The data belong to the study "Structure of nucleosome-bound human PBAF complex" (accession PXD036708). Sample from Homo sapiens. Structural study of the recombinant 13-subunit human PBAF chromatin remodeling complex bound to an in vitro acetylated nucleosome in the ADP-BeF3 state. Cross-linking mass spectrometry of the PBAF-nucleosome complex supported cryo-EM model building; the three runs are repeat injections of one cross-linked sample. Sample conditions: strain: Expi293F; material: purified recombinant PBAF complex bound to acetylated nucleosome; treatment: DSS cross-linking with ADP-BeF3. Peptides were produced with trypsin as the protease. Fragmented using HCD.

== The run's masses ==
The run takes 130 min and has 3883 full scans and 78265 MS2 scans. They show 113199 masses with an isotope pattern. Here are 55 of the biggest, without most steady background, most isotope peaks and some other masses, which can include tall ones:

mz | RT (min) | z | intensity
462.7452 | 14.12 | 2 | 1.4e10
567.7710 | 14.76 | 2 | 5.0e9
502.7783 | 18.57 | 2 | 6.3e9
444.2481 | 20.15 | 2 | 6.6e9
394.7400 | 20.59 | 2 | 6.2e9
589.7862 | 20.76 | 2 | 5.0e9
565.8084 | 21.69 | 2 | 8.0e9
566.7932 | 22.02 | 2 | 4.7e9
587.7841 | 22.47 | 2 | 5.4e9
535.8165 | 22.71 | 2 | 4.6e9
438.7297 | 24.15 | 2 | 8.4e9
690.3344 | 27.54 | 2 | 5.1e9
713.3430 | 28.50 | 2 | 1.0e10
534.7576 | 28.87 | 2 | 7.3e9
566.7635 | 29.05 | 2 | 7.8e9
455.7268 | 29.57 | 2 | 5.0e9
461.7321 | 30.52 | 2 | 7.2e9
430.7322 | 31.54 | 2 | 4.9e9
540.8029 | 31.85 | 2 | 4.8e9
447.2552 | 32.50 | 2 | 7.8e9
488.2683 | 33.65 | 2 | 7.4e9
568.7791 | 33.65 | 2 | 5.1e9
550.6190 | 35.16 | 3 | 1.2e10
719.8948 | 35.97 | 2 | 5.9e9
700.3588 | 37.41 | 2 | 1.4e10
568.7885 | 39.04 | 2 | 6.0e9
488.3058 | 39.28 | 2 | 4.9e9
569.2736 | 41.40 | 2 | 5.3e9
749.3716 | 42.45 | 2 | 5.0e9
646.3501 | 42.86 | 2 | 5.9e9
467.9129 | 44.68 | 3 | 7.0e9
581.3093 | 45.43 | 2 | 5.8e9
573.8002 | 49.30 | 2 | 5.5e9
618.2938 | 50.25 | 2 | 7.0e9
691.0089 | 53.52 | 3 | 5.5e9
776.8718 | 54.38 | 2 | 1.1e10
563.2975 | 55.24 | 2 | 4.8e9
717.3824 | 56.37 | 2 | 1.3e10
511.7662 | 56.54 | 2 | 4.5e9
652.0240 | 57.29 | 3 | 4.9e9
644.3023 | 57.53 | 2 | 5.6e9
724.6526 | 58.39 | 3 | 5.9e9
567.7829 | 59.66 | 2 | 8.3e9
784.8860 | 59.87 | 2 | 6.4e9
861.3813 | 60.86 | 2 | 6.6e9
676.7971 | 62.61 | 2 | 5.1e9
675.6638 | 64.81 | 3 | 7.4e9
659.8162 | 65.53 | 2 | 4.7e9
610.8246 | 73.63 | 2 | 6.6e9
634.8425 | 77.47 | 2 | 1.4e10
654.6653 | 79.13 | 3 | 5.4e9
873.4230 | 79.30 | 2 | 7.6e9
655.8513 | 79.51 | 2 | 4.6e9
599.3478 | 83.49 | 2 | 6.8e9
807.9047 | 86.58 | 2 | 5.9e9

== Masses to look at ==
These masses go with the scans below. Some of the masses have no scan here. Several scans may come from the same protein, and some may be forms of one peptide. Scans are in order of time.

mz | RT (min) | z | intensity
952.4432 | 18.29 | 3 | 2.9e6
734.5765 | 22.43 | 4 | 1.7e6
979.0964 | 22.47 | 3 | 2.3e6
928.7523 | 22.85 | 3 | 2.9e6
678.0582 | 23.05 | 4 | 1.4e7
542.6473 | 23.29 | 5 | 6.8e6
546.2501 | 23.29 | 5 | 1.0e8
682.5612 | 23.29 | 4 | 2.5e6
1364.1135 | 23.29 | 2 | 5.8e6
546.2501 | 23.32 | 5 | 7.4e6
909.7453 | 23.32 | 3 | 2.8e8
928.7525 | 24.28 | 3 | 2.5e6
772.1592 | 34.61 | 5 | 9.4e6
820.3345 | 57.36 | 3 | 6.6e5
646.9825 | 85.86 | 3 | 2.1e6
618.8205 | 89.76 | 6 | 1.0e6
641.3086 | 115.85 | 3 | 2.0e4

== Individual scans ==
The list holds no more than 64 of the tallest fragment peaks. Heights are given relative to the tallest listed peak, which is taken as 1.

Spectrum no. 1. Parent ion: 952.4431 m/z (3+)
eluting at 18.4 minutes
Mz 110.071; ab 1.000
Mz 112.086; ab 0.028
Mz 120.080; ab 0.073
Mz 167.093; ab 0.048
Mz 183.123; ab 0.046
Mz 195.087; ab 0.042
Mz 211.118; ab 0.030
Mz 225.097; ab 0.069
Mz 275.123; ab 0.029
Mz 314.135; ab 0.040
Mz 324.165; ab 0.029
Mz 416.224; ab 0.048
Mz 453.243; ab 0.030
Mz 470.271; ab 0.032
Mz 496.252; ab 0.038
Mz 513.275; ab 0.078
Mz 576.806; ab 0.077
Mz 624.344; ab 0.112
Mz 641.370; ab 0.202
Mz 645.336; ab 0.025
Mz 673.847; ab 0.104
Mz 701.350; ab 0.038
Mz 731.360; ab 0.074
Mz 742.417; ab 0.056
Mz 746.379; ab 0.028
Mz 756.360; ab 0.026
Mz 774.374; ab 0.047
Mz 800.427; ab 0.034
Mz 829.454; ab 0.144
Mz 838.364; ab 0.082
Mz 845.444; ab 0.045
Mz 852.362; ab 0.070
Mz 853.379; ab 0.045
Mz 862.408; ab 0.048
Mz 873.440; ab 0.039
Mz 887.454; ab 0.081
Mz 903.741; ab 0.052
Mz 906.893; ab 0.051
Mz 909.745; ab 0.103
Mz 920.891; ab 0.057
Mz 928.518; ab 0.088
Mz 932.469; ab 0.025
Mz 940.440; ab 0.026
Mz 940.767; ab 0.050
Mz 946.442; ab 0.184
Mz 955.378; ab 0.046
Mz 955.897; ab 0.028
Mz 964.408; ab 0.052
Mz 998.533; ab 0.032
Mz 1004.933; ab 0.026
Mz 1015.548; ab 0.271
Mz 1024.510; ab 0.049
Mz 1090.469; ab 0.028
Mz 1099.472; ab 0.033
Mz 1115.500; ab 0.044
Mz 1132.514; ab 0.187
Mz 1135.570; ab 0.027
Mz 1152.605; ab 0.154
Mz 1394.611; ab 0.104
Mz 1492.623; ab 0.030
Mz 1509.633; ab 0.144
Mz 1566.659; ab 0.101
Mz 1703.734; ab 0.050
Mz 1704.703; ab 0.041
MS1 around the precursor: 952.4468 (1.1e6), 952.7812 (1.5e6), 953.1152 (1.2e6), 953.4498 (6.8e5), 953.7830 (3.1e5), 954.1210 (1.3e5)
Peptide call: RATSPSSSVSGDFDDGHHSVSTPGPSRK
Est. probability: 0.99
Protein: Protein polybromo-1 (PBRM1, Q86U86)
Peaks accounted for:
y6: 641.370
y7: 742.417
y8: 829.454
y9: 928.518
y10: 1015.548
y11: 1152.605
y11²⁺: 576.806
y12²⁺: 645.336
y13²⁺: 673.847
y14²⁺: 731.360
y16²⁺: 862.408
b4: 416.224
b5: 513.275
b8: 774.374
b9: 873.440
b12: 1132.514
b14: 1394.611
b15: 1509.633
b16: 1566.659
b17²⁺: 852.362
b18²⁺: 920.891
b19²⁺: 964.408
y4-NH3: 470.271
y6-NH3: 624.344
y11-NH3: 1135.570
b2-NH3: 211.118
b5-NH3: 496.252
b8-H2O: 756.360
b12-NH3: 1115.500
b15-NH3: 1492.623
b19-NH3²⁺: 955.897
b20-H2O²⁺: 1004.933
b22-NH3²⁺: 1099.472
a8: 746.379
a9: 845.444
parent-H2O³⁺: 946.442
internal GH-CO: 167.093
internal GH: 195.087
internal HS: 225.097
internal HH: 275.123
internal HSV: 324.165
imm(H): 110.071
imm(R-NH3): 112.086
imm(F): 120.080

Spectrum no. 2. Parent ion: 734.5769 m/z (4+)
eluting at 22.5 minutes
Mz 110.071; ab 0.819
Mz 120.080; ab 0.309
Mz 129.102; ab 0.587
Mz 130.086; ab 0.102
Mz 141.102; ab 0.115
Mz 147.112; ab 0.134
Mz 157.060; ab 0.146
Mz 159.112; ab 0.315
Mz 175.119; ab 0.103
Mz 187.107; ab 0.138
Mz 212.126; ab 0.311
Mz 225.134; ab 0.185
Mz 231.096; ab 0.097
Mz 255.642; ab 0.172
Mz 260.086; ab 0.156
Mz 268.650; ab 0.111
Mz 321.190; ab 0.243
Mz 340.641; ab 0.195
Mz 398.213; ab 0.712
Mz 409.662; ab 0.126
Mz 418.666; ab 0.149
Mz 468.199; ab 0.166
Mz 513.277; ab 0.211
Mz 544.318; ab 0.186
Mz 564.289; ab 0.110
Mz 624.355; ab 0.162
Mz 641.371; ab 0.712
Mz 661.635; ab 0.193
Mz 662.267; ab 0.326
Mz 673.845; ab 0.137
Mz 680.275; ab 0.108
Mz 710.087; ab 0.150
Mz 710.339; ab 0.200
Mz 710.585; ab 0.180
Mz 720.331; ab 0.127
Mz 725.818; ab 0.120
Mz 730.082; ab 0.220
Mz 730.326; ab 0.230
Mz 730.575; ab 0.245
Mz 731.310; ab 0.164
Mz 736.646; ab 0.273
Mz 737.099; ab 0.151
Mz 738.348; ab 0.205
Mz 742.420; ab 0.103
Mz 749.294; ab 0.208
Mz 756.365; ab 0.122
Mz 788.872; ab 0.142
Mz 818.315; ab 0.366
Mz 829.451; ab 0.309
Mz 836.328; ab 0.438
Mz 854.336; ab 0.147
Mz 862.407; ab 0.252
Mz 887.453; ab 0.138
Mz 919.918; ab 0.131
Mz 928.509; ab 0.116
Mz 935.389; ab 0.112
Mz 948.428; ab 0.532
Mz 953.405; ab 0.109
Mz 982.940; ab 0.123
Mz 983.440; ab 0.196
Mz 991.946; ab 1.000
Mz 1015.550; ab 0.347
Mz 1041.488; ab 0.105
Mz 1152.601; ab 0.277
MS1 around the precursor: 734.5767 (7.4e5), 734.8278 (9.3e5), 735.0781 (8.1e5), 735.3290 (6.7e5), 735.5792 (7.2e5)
Compared with scan 1, this peptide measures about 79.97 Da heavier. The peaks in common include scan 1's y6, y7, y8, y9, y10, y11, y13²⁺ and y16²⁺. Moved by the same mass: that scan's b8 to 854.336, b9 to 953.405.
Peptide call: RATS[Phospho]PSSSVSGDFDDGHHSVSTPGPSRK
Est. probability: 0.90
Other possibilities: RAT[Phospho]SPSSSVSGDFDDGHHSVSTPGPSRK, probability 0.05
Protein: Protein polybromo-1 (PBRM1, Q86U86)
Peaks accounted for (top candidate):
y1: 147.112
y5: 544.318
y6: 641.371
y6²⁺: 321.190
y7: 742.420
y8: 829.451
y9: 928.509
y10: 1015.550
y11: 1152.601
y13²⁺: 673.845
y15²⁺: 788.872
y16²⁺: 862.407
y17²⁺: 919.918
y18²⁺: 948.428
y19²⁺: 991.946
y19³⁺: 661.635
y20²⁺: 1041.488
b6: 680.275
b6²⁺: 340.641
b8: 854.336
b9: 953.405
y1-H2O: 129.102
y1-NH3: 130.086
y19-H2O²⁺: 982.940
y19-NH3²⁺: 983.440
b4-H3PO4: 398.213
b6-H2O: 662.267
b7-H2O: 749.294
b8-H3PO4: 756.365
b8-H2O: 836.328
b8-H2O²⁺: 418.666
b9-H2O: 935.389
b9-H2O²⁺: 468.199
parent-H3PO4⁴⁺: 710.087
parent-H2O⁴⁺: 730.082
parent-NH3⁴⁺: 730.326
internal SV-CO: 159.112
internal SV: 187.107
internal SGD: 260.086
imm(H): 110.071
imm(F): 120.080
parent-H3PO4⁴⁺ iso1: 710.339
parent-H3PO4⁴⁺ iso2: 710.585
parent-NH3⁴⁺ iso1: 730.575

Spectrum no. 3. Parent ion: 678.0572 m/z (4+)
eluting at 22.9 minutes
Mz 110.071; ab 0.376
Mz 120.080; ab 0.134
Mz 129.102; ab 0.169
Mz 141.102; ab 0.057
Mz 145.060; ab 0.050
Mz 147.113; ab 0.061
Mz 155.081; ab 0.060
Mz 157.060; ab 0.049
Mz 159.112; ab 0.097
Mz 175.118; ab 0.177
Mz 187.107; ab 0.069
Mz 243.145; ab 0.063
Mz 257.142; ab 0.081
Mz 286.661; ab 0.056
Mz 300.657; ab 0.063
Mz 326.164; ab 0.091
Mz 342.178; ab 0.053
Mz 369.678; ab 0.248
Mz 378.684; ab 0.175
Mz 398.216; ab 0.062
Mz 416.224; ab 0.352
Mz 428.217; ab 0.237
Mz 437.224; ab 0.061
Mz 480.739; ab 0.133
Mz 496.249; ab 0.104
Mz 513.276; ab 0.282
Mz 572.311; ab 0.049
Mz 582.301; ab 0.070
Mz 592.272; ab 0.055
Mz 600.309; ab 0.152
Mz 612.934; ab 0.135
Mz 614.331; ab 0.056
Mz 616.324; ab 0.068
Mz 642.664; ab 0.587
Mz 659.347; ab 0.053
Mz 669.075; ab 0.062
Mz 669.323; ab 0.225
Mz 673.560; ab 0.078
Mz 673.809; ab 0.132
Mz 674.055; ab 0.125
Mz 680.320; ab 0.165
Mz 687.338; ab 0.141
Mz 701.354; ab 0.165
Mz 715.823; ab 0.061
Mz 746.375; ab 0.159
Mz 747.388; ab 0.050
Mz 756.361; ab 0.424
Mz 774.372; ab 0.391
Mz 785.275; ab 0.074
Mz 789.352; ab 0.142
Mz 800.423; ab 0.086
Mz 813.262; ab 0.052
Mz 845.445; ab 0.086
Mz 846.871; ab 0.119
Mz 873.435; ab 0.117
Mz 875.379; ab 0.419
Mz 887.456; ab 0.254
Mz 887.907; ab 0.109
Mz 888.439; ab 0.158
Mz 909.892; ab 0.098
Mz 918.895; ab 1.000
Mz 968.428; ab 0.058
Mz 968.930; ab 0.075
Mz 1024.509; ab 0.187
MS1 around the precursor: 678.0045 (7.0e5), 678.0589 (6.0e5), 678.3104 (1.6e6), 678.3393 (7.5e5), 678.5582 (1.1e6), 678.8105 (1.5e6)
Peptide call: RATSPSSSVSGDFD[Dehydrated]DGHHSVSTPGPSR
Est. probability: 0.45
Other possibilities: RATSPSSSVSGDFDD[Dehydrated]GHHSVSTPGPSR, probability 0.45
Protein: Protein polybromo-1 (PBRM1, Q86U86)
Peaks accounted for (top candidate):
y1: 175.118
y7: 701.354
y8: 800.423
y9: 887.456
y10: 1024.509
y10³⁺: 342.178
y14²⁺: 715.823
y15²⁺: 789.352
y16²⁺: 846.871
y17²⁺: 875.379
y18²⁺: 918.895
y18³⁺: 612.934
y19²⁺: 968.428
b4: 416.224
b5: 513.276
b5²⁺: 257.142
b6: 600.309
b6²⁺: 300.657
b7: 687.338
b8: 774.372
b9: 873.435
b9²⁺: 437.224
b10²⁺: 480.739
y18-H2O²⁺: 909.892
b4-H2O: 398.216
b5-NH3: 496.249
b6-H2O: 582.301
b7-H2O: 669.323
b8-H2O: 756.361
b8-H2O²⁺: 378.684
b9-H2O²⁺: 428.217
a6: 572.311
a7: 659.347
a8: 746.375
a9: 845.445
parent-H2O⁴⁺: 673.560
parent-NH3⁴⁺: 673.809
internal SG: 145.060
internal PG: 155.081
internal SV-CO: 159.112
internal SV: 187.107
imm(H): 110.071
imm(F): 120.080
parent-NH3⁴⁺ iso1: 674.055
y19²⁺ iso1: 968.930

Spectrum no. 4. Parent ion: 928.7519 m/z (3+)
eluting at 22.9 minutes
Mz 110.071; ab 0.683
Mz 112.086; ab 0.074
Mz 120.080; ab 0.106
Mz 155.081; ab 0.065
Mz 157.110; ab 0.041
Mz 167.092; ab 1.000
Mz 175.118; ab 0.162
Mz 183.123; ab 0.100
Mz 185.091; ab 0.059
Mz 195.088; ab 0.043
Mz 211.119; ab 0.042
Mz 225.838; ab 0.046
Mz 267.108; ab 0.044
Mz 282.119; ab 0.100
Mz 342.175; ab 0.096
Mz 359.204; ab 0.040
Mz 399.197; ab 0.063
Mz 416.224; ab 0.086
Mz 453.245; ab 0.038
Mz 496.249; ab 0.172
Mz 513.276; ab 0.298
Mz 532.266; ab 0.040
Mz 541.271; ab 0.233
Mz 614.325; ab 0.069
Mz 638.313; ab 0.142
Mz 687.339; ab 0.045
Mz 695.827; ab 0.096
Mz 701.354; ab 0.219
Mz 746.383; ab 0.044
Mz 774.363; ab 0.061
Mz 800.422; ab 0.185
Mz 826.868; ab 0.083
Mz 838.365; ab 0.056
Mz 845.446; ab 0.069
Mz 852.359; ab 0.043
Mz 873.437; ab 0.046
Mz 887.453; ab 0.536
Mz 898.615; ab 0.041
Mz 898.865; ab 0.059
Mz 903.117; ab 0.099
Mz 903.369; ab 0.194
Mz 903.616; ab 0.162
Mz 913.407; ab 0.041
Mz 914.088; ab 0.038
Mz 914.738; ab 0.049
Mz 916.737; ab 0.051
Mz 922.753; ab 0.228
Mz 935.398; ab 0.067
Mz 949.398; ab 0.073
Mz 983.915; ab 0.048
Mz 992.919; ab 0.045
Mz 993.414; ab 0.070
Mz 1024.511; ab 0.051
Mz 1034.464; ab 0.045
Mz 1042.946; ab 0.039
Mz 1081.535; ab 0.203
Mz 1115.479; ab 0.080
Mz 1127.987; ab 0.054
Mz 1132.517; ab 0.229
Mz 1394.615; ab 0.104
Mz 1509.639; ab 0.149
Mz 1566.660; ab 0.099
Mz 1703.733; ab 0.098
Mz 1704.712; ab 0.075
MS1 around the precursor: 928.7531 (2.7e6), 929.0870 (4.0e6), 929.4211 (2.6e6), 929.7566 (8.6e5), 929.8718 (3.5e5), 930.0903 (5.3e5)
Relative to scan 1, the neutral mass is about 71.07 Da lighter. Shared peaks include scan 1's b5, b8, b9, b12, b14, b15, b16 and b17²⁺. Shifted by that mass, divided by the ion's charge: scan 1's y11 to 1081.535 (y10 here), y11²⁺ to 541.271 (y10²⁺ here), y13²⁺ to 638.313 (y12²⁺ here), y14²⁺ to 695.827 (y13²⁺ here), y16²⁺ to 826.868 (y15²⁺ here).
Peptide call: RATSPSSSVSGDFDDGHH[Carbamidomethyl]SVSTPGPSR
Est. probability: 0.90
Protein: Protein polybromo-1 (PBRM1, Q86U86)
Peaks accounted for:
y1: 175.118
y3: 359.204
y6: 614.325
y7: 701.354
y8: 800.422
y9: 887.453
y10: 1081.535
y10²⁺: 541.271
y12²⁺: 638.313
y13²⁺: 695.827
y15²⁺: 826.868
b4: 416.224
b5: 513.276
b7: 687.339
b8: 774.363
b9: 873.437
b12: 1132.517
b14: 1394.615
b15: 1509.639
b16: 1566.660
b17: 1703.733
b17²⁺: 852.359
b18²⁺: 949.398
b19²⁺: 992.919
y3-NH3: 342.175
y10-H2O²⁺: 532.266
b2-NH3: 211.119
b4-NH3: 399.197
b5-NH3: 496.249
b19-H2O²⁺: 983.915
b22-NH3²⁺: 1127.987
a9: 845.446
parent-H2O³⁺: 922.753
internal PG: 155.081
internal GH-CO: 167.092
internal SP: 185.091
internal GH: 195.088
internal H[Carbamidomethyl]S: 282.119
imm(H): 110.071
imm(R-NH3): 112.086
imm(F): 120.080
b19²⁺ iso1: 993.414

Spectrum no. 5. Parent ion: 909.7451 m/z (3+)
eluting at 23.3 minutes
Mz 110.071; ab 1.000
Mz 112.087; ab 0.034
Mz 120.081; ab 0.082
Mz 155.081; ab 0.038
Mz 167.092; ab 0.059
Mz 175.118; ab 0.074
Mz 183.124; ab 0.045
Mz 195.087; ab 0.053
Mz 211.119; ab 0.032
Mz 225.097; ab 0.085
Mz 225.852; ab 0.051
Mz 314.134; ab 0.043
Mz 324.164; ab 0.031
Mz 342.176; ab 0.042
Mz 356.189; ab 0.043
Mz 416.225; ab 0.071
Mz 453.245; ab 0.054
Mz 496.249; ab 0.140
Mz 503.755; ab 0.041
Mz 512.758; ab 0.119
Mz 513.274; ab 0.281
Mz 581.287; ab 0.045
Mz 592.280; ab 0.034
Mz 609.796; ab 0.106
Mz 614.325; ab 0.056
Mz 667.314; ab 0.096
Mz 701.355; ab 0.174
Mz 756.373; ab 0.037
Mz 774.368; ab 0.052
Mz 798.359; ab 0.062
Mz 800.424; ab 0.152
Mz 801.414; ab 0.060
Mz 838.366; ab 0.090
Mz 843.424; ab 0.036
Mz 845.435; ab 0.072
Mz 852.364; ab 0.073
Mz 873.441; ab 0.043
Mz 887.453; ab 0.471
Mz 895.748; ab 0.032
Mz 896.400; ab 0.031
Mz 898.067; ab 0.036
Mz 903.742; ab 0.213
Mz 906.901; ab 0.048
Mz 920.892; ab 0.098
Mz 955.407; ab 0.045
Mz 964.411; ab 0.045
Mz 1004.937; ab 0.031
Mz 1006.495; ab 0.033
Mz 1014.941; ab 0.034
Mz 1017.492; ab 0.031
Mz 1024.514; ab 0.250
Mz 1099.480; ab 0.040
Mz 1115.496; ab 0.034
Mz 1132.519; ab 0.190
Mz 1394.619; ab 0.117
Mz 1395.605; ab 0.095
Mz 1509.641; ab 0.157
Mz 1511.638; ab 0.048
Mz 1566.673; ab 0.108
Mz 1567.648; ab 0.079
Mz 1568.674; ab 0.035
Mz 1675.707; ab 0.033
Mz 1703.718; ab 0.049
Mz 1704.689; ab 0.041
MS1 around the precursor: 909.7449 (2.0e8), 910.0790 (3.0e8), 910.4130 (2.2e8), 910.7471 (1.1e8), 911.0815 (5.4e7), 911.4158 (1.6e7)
Relative to scan 4, this peptide measures about 57.02 Da lighter. Shared peaks include scan 4's b16, b17, b17²⁺, y1, y6, y7, y8 and y9. Moved by the same mass, divided by the ion's charge: that scan's b18²⁺ to 920.892, b19²⁺ to 964.411, y10 to 1024.514, y10²⁺ to 512.758, y12²⁺ to 609.796.
Peptide call: RATSPSSSVSGDFDDGHHSVSTPGPSR
Est. probability: 0.99
Protein: Protein polybromo-1 (PBRM1, Q86U86)
Peaks accounted for:
y1: 175.118
y6: 614.325
y7: 701.355
y8: 800.424
y9: 887.453
y10: 1024.514
y10²⁺: 512.758
y11²⁺: 581.287
y12²⁺: 609.796
y13²⁺: 667.314
y15²⁺: 798.359
b4: 416.225
b5: 513.274
b8: 774.368
b9: 873.441
b11: 1017.492
b12: 1132.519
b14: 1394.619
b15: 1509.641
b16: 1566.673
b17: 1703.718
b17²⁺: 852.364
b18²⁺: 920.892
b19²⁺: 964.411
y3-NH3: 342.176
y10-H2O: 1006.495
y10-H2O²⁺: 503.755
b2-NH3: 211.119
b5-NH3: 496.249
b12-NH3: 1115.496
b19-H2O²⁺: 955.407
b20-H2O²⁺: 1004.937
b22-NH3²⁺: 1099.480
parent-H2O³⁺: 903.742
internal PG: 155.081
internal GH-CO: 167.092
internal GH: 195.087
internal HS: 225.097
internal HSV: 324.164
imm(H): 110.071
imm(R-NH3): 112.087
imm(F): 120.081

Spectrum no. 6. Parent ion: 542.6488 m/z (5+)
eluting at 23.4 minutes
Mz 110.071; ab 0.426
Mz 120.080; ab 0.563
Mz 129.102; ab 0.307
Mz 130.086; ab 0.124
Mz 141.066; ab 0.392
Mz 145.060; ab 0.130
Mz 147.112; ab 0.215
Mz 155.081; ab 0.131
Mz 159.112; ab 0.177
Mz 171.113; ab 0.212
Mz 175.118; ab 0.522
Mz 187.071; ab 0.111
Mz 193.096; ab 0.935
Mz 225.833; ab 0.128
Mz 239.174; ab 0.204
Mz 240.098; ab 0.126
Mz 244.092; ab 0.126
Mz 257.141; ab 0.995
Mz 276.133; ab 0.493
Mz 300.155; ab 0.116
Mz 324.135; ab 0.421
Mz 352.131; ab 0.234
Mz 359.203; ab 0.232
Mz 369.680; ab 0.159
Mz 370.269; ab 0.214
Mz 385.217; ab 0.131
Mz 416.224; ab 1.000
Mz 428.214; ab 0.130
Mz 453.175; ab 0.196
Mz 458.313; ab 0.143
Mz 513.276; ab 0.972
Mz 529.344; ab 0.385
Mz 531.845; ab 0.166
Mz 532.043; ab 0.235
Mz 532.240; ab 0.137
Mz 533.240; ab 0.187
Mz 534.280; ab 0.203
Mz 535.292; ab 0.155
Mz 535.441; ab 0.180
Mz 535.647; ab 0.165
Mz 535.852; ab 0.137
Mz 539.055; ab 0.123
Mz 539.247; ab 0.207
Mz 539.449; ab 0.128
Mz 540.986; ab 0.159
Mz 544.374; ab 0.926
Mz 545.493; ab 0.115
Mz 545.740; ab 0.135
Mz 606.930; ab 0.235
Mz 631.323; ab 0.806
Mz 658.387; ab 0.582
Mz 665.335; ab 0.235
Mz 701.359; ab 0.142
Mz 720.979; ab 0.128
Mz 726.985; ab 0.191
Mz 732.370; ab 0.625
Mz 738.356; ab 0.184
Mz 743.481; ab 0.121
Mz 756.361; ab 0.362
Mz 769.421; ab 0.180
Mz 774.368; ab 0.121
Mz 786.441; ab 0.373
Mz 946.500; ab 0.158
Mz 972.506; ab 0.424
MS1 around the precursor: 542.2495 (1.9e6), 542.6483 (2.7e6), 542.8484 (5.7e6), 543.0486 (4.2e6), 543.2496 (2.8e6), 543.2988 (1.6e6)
Peptide call: no reliable match

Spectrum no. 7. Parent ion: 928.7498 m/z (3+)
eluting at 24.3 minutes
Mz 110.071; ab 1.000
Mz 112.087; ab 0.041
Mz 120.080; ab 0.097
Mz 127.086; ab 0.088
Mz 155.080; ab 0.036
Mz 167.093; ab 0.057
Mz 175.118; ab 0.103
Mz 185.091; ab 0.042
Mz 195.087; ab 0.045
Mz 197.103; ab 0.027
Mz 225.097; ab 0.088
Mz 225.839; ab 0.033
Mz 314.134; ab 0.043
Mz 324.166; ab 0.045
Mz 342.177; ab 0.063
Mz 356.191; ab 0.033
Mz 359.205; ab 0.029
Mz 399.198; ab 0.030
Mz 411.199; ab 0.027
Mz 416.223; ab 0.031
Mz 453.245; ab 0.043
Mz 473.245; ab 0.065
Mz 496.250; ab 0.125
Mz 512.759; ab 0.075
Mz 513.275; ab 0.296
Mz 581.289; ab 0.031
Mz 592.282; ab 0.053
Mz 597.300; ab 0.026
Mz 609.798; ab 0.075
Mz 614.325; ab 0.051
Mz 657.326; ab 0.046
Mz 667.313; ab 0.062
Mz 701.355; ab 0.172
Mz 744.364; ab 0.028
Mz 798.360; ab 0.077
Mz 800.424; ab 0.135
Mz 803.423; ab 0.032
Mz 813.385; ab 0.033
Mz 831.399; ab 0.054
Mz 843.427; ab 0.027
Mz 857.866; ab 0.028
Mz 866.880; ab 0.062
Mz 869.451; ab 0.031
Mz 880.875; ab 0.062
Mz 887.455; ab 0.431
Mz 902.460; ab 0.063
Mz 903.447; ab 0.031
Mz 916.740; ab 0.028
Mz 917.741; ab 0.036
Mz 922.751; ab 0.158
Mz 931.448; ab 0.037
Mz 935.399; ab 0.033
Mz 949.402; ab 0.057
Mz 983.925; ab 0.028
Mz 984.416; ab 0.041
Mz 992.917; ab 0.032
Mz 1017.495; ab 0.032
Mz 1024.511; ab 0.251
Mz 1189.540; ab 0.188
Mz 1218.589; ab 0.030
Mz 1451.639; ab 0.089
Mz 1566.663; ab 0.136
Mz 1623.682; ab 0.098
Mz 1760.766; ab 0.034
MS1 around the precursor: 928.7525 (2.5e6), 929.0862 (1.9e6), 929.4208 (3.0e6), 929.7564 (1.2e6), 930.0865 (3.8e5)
Same precursor as scan 4. A modification may sit on another residue here, which would move the fragments between the two sites. The peaks in common include scan 4's b18²⁺, b19²⁺, y1, y3, y6, y7, y8 and y9.
Peptide call: [Carbamidomethyl]-RATSPSSSVSGDFDDGHHSVSTPGPSR
Est. probability: 0.65
Protein: Protein polybromo-1 (PBRM1, Q86U86), if the peptide is right
Peaks accounted for:
y1: 175.118
y3: 359.205
y4: 416.223
y5: 513.275
y6: 614.325
y7: 701.355
y8: 800.424
y9: 887.455
y10: 1024.511
y10²⁺: 512.759
y11²⁺: 581.289
y12: 1218.589
y12²⁺: 609.798
y13²⁺: 667.313
y15²⁺: 798.360
b4: 473.245
b6: 657.326
b7: 744.364
b8: 831.399
b10: 1017.495
b12: 1189.540
b14: 1451.639
b15: 1566.663
b16: 1623.682
b17²⁺: 880.875
b18²⁺: 949.402
b19²⁺: 992.917
y3-NH3: 342.177
y4-NH3: 399.198
y5-NH3: 496.250
y6-NH3: 597.300
y9-H2O: 869.451
b8-H2O: 813.385
b19-H2O²⁺: 983.925
b19-NH3²⁺: 984.416
parent-H2O³⁺: 922.751
internal PG-CO: 127.086
internal PG: 155.080
internal GH-CO: 167.093
internal SP: 185.091
internal GH: 195.087
internal HS-CO: 197.103
internal HS: 225.097
internal HSV: 324.166
internal HSVS: 411.199
imm(H): 110.071
imm(R-NH3): 112.087
imm(F): 120.080

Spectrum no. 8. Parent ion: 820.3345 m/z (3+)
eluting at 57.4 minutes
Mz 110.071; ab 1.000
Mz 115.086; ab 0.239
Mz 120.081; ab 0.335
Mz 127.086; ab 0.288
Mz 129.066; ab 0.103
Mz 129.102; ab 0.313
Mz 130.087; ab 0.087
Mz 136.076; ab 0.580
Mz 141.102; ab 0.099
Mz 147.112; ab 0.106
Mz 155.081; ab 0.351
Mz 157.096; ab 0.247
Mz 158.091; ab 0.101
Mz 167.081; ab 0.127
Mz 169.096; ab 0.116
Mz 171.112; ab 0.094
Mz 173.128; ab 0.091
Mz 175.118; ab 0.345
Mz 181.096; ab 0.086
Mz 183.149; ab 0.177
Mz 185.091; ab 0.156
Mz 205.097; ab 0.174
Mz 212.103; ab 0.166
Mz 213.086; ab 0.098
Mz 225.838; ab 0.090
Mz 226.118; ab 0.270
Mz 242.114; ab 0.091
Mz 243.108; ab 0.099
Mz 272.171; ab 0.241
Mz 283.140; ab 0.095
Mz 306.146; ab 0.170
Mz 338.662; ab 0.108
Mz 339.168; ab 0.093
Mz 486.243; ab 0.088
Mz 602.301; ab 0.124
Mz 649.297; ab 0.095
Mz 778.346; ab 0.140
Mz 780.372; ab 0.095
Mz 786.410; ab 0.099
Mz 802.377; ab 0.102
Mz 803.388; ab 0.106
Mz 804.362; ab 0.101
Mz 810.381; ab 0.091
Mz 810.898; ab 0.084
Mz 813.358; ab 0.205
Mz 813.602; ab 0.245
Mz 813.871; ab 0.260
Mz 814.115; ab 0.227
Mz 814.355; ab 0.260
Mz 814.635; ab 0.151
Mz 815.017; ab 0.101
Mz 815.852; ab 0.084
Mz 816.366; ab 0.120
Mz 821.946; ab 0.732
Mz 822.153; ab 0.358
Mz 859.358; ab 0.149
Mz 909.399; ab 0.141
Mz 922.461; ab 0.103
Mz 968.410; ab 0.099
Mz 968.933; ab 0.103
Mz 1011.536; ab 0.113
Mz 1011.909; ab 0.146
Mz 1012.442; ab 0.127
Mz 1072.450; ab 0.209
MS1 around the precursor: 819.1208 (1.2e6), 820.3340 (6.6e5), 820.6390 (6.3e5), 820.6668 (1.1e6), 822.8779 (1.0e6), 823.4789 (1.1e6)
Peptide call: FGTMSSMSGADDTVYMEYHSSR
Est. probability: 0.99
Protein: General transcription and DNA repair factor IIH helicase/translocase subunit XPB (ERCC3, P19447)
Peaks accounted for:
y1: 175.118
y4: 486.243
y5: 649.297
y6: 778.346
y7: 909.399
y8: 1072.450
y14²⁺: 815.852
y15²⁺: 859.358
y17²⁺: 968.410
y18²⁺: 1011.909
b2: 205.097
b3: 306.146
y1-NH3: 158.091
imm(H): 110.071
imm(F): 120.081
imm(Y): 136.076

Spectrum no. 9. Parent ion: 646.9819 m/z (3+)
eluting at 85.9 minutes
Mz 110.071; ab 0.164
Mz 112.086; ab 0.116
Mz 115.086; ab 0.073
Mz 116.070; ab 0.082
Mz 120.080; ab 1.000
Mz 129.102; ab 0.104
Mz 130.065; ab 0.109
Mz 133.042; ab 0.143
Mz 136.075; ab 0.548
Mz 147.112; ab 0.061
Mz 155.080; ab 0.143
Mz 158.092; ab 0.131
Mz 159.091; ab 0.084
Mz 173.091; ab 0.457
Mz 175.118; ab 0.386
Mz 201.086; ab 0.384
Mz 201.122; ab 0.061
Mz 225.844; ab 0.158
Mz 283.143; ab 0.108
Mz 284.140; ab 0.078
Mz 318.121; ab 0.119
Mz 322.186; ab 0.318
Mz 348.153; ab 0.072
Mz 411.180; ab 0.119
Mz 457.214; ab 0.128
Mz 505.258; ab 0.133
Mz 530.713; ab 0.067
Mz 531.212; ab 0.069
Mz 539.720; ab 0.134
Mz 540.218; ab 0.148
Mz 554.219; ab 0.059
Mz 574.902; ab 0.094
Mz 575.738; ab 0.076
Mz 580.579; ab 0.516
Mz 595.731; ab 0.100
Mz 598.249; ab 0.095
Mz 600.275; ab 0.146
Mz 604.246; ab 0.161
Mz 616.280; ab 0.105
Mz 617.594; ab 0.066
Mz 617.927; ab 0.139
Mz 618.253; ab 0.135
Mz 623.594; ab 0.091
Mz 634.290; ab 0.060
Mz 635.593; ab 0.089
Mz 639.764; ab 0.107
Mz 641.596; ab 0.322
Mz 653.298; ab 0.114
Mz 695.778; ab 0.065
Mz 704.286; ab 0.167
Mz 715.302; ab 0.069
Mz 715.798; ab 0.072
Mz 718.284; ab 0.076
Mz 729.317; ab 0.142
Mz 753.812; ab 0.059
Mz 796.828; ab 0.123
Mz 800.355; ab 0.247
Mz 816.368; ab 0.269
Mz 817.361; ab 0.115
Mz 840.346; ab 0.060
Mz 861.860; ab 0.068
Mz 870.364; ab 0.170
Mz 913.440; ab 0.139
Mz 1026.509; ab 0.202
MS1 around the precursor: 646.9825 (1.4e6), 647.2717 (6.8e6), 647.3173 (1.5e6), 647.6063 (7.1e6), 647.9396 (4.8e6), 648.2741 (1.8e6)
Peptide call: C[Carbamidomethyl]IHLEYPLLAEYDFR
Est. probability: 0.98
Protein: General transcription and DNA repair factor IIH helicase/translocase subunit XPB (ERCC3, P19447)
Peaks accounted for:
y1: 175.118
y2: 322.186
y4: 600.275
y5: 729.317
y6: 800.355
b3: 411.180
b6: 816.368
b7²⁺: 457.214
b8: 1026.509
y1-NH3: 158.092
a1: 133.042
internal AE-CO: 173.091
internal AE: 201.086
imm(H): 110.071
imm(R-NH3): 112.086
imm(F): 120.080
imm(Y): 136.075

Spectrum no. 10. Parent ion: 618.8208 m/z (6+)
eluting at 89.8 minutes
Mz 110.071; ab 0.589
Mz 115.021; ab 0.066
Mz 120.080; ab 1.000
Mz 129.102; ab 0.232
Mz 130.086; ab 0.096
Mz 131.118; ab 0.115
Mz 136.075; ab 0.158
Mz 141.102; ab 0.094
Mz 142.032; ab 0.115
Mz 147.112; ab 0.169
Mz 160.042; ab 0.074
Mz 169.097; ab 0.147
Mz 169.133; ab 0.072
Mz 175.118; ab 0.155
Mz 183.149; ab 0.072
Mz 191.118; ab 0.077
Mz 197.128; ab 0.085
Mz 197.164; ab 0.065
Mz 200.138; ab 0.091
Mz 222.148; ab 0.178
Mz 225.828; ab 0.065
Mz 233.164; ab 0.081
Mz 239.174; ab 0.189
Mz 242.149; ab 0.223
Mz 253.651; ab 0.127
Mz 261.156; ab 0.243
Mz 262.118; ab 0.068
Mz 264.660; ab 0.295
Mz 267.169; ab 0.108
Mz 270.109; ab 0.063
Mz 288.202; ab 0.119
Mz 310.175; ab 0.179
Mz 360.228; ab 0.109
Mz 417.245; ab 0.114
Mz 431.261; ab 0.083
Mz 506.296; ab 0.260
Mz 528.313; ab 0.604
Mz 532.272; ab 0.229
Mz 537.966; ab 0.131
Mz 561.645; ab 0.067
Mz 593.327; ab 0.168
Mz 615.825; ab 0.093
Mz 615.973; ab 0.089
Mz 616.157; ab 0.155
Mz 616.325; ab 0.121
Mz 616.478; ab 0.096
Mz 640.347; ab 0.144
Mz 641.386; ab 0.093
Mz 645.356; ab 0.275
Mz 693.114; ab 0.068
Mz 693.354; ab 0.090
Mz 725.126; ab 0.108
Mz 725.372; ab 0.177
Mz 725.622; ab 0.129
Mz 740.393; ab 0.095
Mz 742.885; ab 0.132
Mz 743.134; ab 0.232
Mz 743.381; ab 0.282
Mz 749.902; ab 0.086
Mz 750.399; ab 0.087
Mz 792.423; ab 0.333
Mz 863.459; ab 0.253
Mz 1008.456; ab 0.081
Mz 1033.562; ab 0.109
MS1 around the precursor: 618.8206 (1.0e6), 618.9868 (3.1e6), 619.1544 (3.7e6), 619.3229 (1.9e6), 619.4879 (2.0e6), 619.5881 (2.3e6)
Peptide call: LQMPLKDDHTSRPLWVAPDGHIFLEAFSPVYK
Est. probability: 0.60
Protein: General transcription and DNA repair factor IIH helicase/translocase subunit XPB (ERCC3, P19447), if the peptide is right
Peaks accounted for:
y1: 147.112
y2: 310.175
y4: 506.296
y4²⁺: 253.651
y5: 593.327
y6: 740.393
b2: 242.149
y1-H2O: 129.102
y1-NH3: 130.086
parent-H2O⁶⁺: 615.825
internal PDG: 270.109
imm(H): 110.071
imm(F): 120.080
imm(Y): 136.075

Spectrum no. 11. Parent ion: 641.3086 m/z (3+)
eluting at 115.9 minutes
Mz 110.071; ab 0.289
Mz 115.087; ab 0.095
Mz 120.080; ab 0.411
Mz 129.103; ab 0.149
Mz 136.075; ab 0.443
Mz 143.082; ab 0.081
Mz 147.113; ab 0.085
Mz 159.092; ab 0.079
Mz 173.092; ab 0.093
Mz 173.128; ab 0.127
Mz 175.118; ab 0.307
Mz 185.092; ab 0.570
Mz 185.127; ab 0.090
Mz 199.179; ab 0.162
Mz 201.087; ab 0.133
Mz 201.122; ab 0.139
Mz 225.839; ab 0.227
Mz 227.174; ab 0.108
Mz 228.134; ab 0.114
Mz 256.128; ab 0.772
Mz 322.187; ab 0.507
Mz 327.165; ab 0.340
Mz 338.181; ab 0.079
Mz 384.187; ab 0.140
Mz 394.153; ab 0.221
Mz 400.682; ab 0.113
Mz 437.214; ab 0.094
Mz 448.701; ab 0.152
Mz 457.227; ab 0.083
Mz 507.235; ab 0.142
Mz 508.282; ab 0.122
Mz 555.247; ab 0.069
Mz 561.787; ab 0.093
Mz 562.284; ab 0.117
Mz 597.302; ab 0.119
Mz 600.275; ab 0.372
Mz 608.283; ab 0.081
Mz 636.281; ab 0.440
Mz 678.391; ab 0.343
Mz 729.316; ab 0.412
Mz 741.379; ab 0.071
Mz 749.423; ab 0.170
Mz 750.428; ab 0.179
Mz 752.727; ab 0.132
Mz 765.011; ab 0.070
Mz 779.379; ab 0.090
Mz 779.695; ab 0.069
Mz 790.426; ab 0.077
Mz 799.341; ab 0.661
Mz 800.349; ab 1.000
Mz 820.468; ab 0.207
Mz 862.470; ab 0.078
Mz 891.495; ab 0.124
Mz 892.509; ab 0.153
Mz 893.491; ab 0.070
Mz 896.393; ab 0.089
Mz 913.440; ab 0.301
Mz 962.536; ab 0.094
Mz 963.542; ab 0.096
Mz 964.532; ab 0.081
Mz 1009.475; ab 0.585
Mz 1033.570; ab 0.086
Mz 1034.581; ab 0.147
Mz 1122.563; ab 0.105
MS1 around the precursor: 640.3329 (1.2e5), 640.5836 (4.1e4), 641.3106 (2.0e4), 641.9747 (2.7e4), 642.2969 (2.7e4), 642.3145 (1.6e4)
Against scan 9, the neutral mass is about 17.02 Da lighter. The peaks in common include that scan's y1, y2, y4, y5 and y6. Shifted by that mass, divided by the ion's charge: that scan's b3 to 394.153, b6 to 799.341, b7²⁺ to 448.701, b8 to 1009.475.
Peptide call: C[Pyro-carbamidomethyl]IHLEYPLLAEYDFR
Est. probability: 0.70
Protein: General transcription and DNA repair factor IIH helicase/translocase subunit XPB (ERCC3, P19447), if the peptide is right
Peaks accounted for:
y1: 175.118
y2: 322.187
y3: 437.214
y4: 600.275
y5: 729.316
y6: 800.349
y6²⁺: 400.682
y7: 913.440
y7²⁺: 457.227
y9²⁺: 562.284
b3: 394.153
b4: 507.235
b5: 636.281
b6: 799.341
b7: 896.393
b7²⁺: 448.701
b8: 1009.475
b9: 1122.563
b9²⁺: 561.787
b10²⁺: 597.302
a5: 608.283
internal AE-CO: 173.092
internal LA: 185.127
internal LL-CO: 199.179
internal AE: 201.087
internal LL: 227.174
imm(H): 110.071
imm(F): 120.080
imm(Y): 136.075

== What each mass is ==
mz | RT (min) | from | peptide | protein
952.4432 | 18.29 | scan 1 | RATSPSSSVSGDFDDGHHSVSTPGPSRK | PBRM1
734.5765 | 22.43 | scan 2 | RATS[Phospho]PSSSVSGDFDDGHHSVSTPGPSRK (site uncertain) | PBRM1
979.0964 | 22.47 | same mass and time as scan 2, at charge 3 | RATS[Phospho]PSSSVSGDFDDGHHSVSTPGPSRK (site uncertain) | PBRM1
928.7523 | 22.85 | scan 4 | RATSPSSSVSGDFDDGHH[Carbamidomethyl]SVSTPGPSR | PBRM1
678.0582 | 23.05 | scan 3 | RATSPSSSVSGDFD[Dehydrated]DGHHSVSTPGPSR (site uncertain) | PBRM1
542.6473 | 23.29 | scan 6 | unknown | -
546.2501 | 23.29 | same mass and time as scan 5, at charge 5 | RATSPSSSVSGDFDDGHHSVSTPGPSR | PBRM1
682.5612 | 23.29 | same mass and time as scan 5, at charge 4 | RATSPSSSVSGDFDDGHHSVSTPGPSR | PBRM1
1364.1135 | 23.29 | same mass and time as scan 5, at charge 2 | RATSPSSSVSGDFDDGHHSVSTPGPSR | PBRM1
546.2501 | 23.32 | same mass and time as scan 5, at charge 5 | RATSPSSSVSGDFDDGHHSVSTPGPSR | PBRM1
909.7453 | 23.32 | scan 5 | RATSPSSSVSGDFDDGHHSVSTPGPSR | PBRM1
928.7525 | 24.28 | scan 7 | [Carbamidomethyl]-RATSPSSSVSGDFDDGHHSVSTPGPSR (uncertain) | PBRM1, if the peptide is right
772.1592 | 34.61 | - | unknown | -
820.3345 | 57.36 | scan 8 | FGTMSSMSGADDTVYMEYHSSR | ERCC3
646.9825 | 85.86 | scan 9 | C[Carbamidomethyl]IHLEYPLLAEYDFR | ERCC3
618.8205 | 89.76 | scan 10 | LQMPLKDDHTSRPLWVAPDGHIFLEAFSPVYK (uncertain) | ERCC3, if the peptide is right
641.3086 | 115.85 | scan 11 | C[Pyro-carbamidomethyl]IHLEYPLLAEYDFR (uncertain) | ERCC3, if the peptide is right

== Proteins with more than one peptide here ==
- Scans 1, 2, 3, 4 and 5: 2 peptides of Protein polybromo-1 (PBRM1, Q86U86). These scans cover residues 7-34 of its 1689 residues. Scan 7 may belong here too.
- Scans 8 and 9: 2 peptides of General transcription and DNA repair factor IIH helicase/translocase subunit XPB (ERCC3, P19447). These scans cover residues 284-298 and 744-765 of its 782 residues. Scans 10 and 11 may belong here too.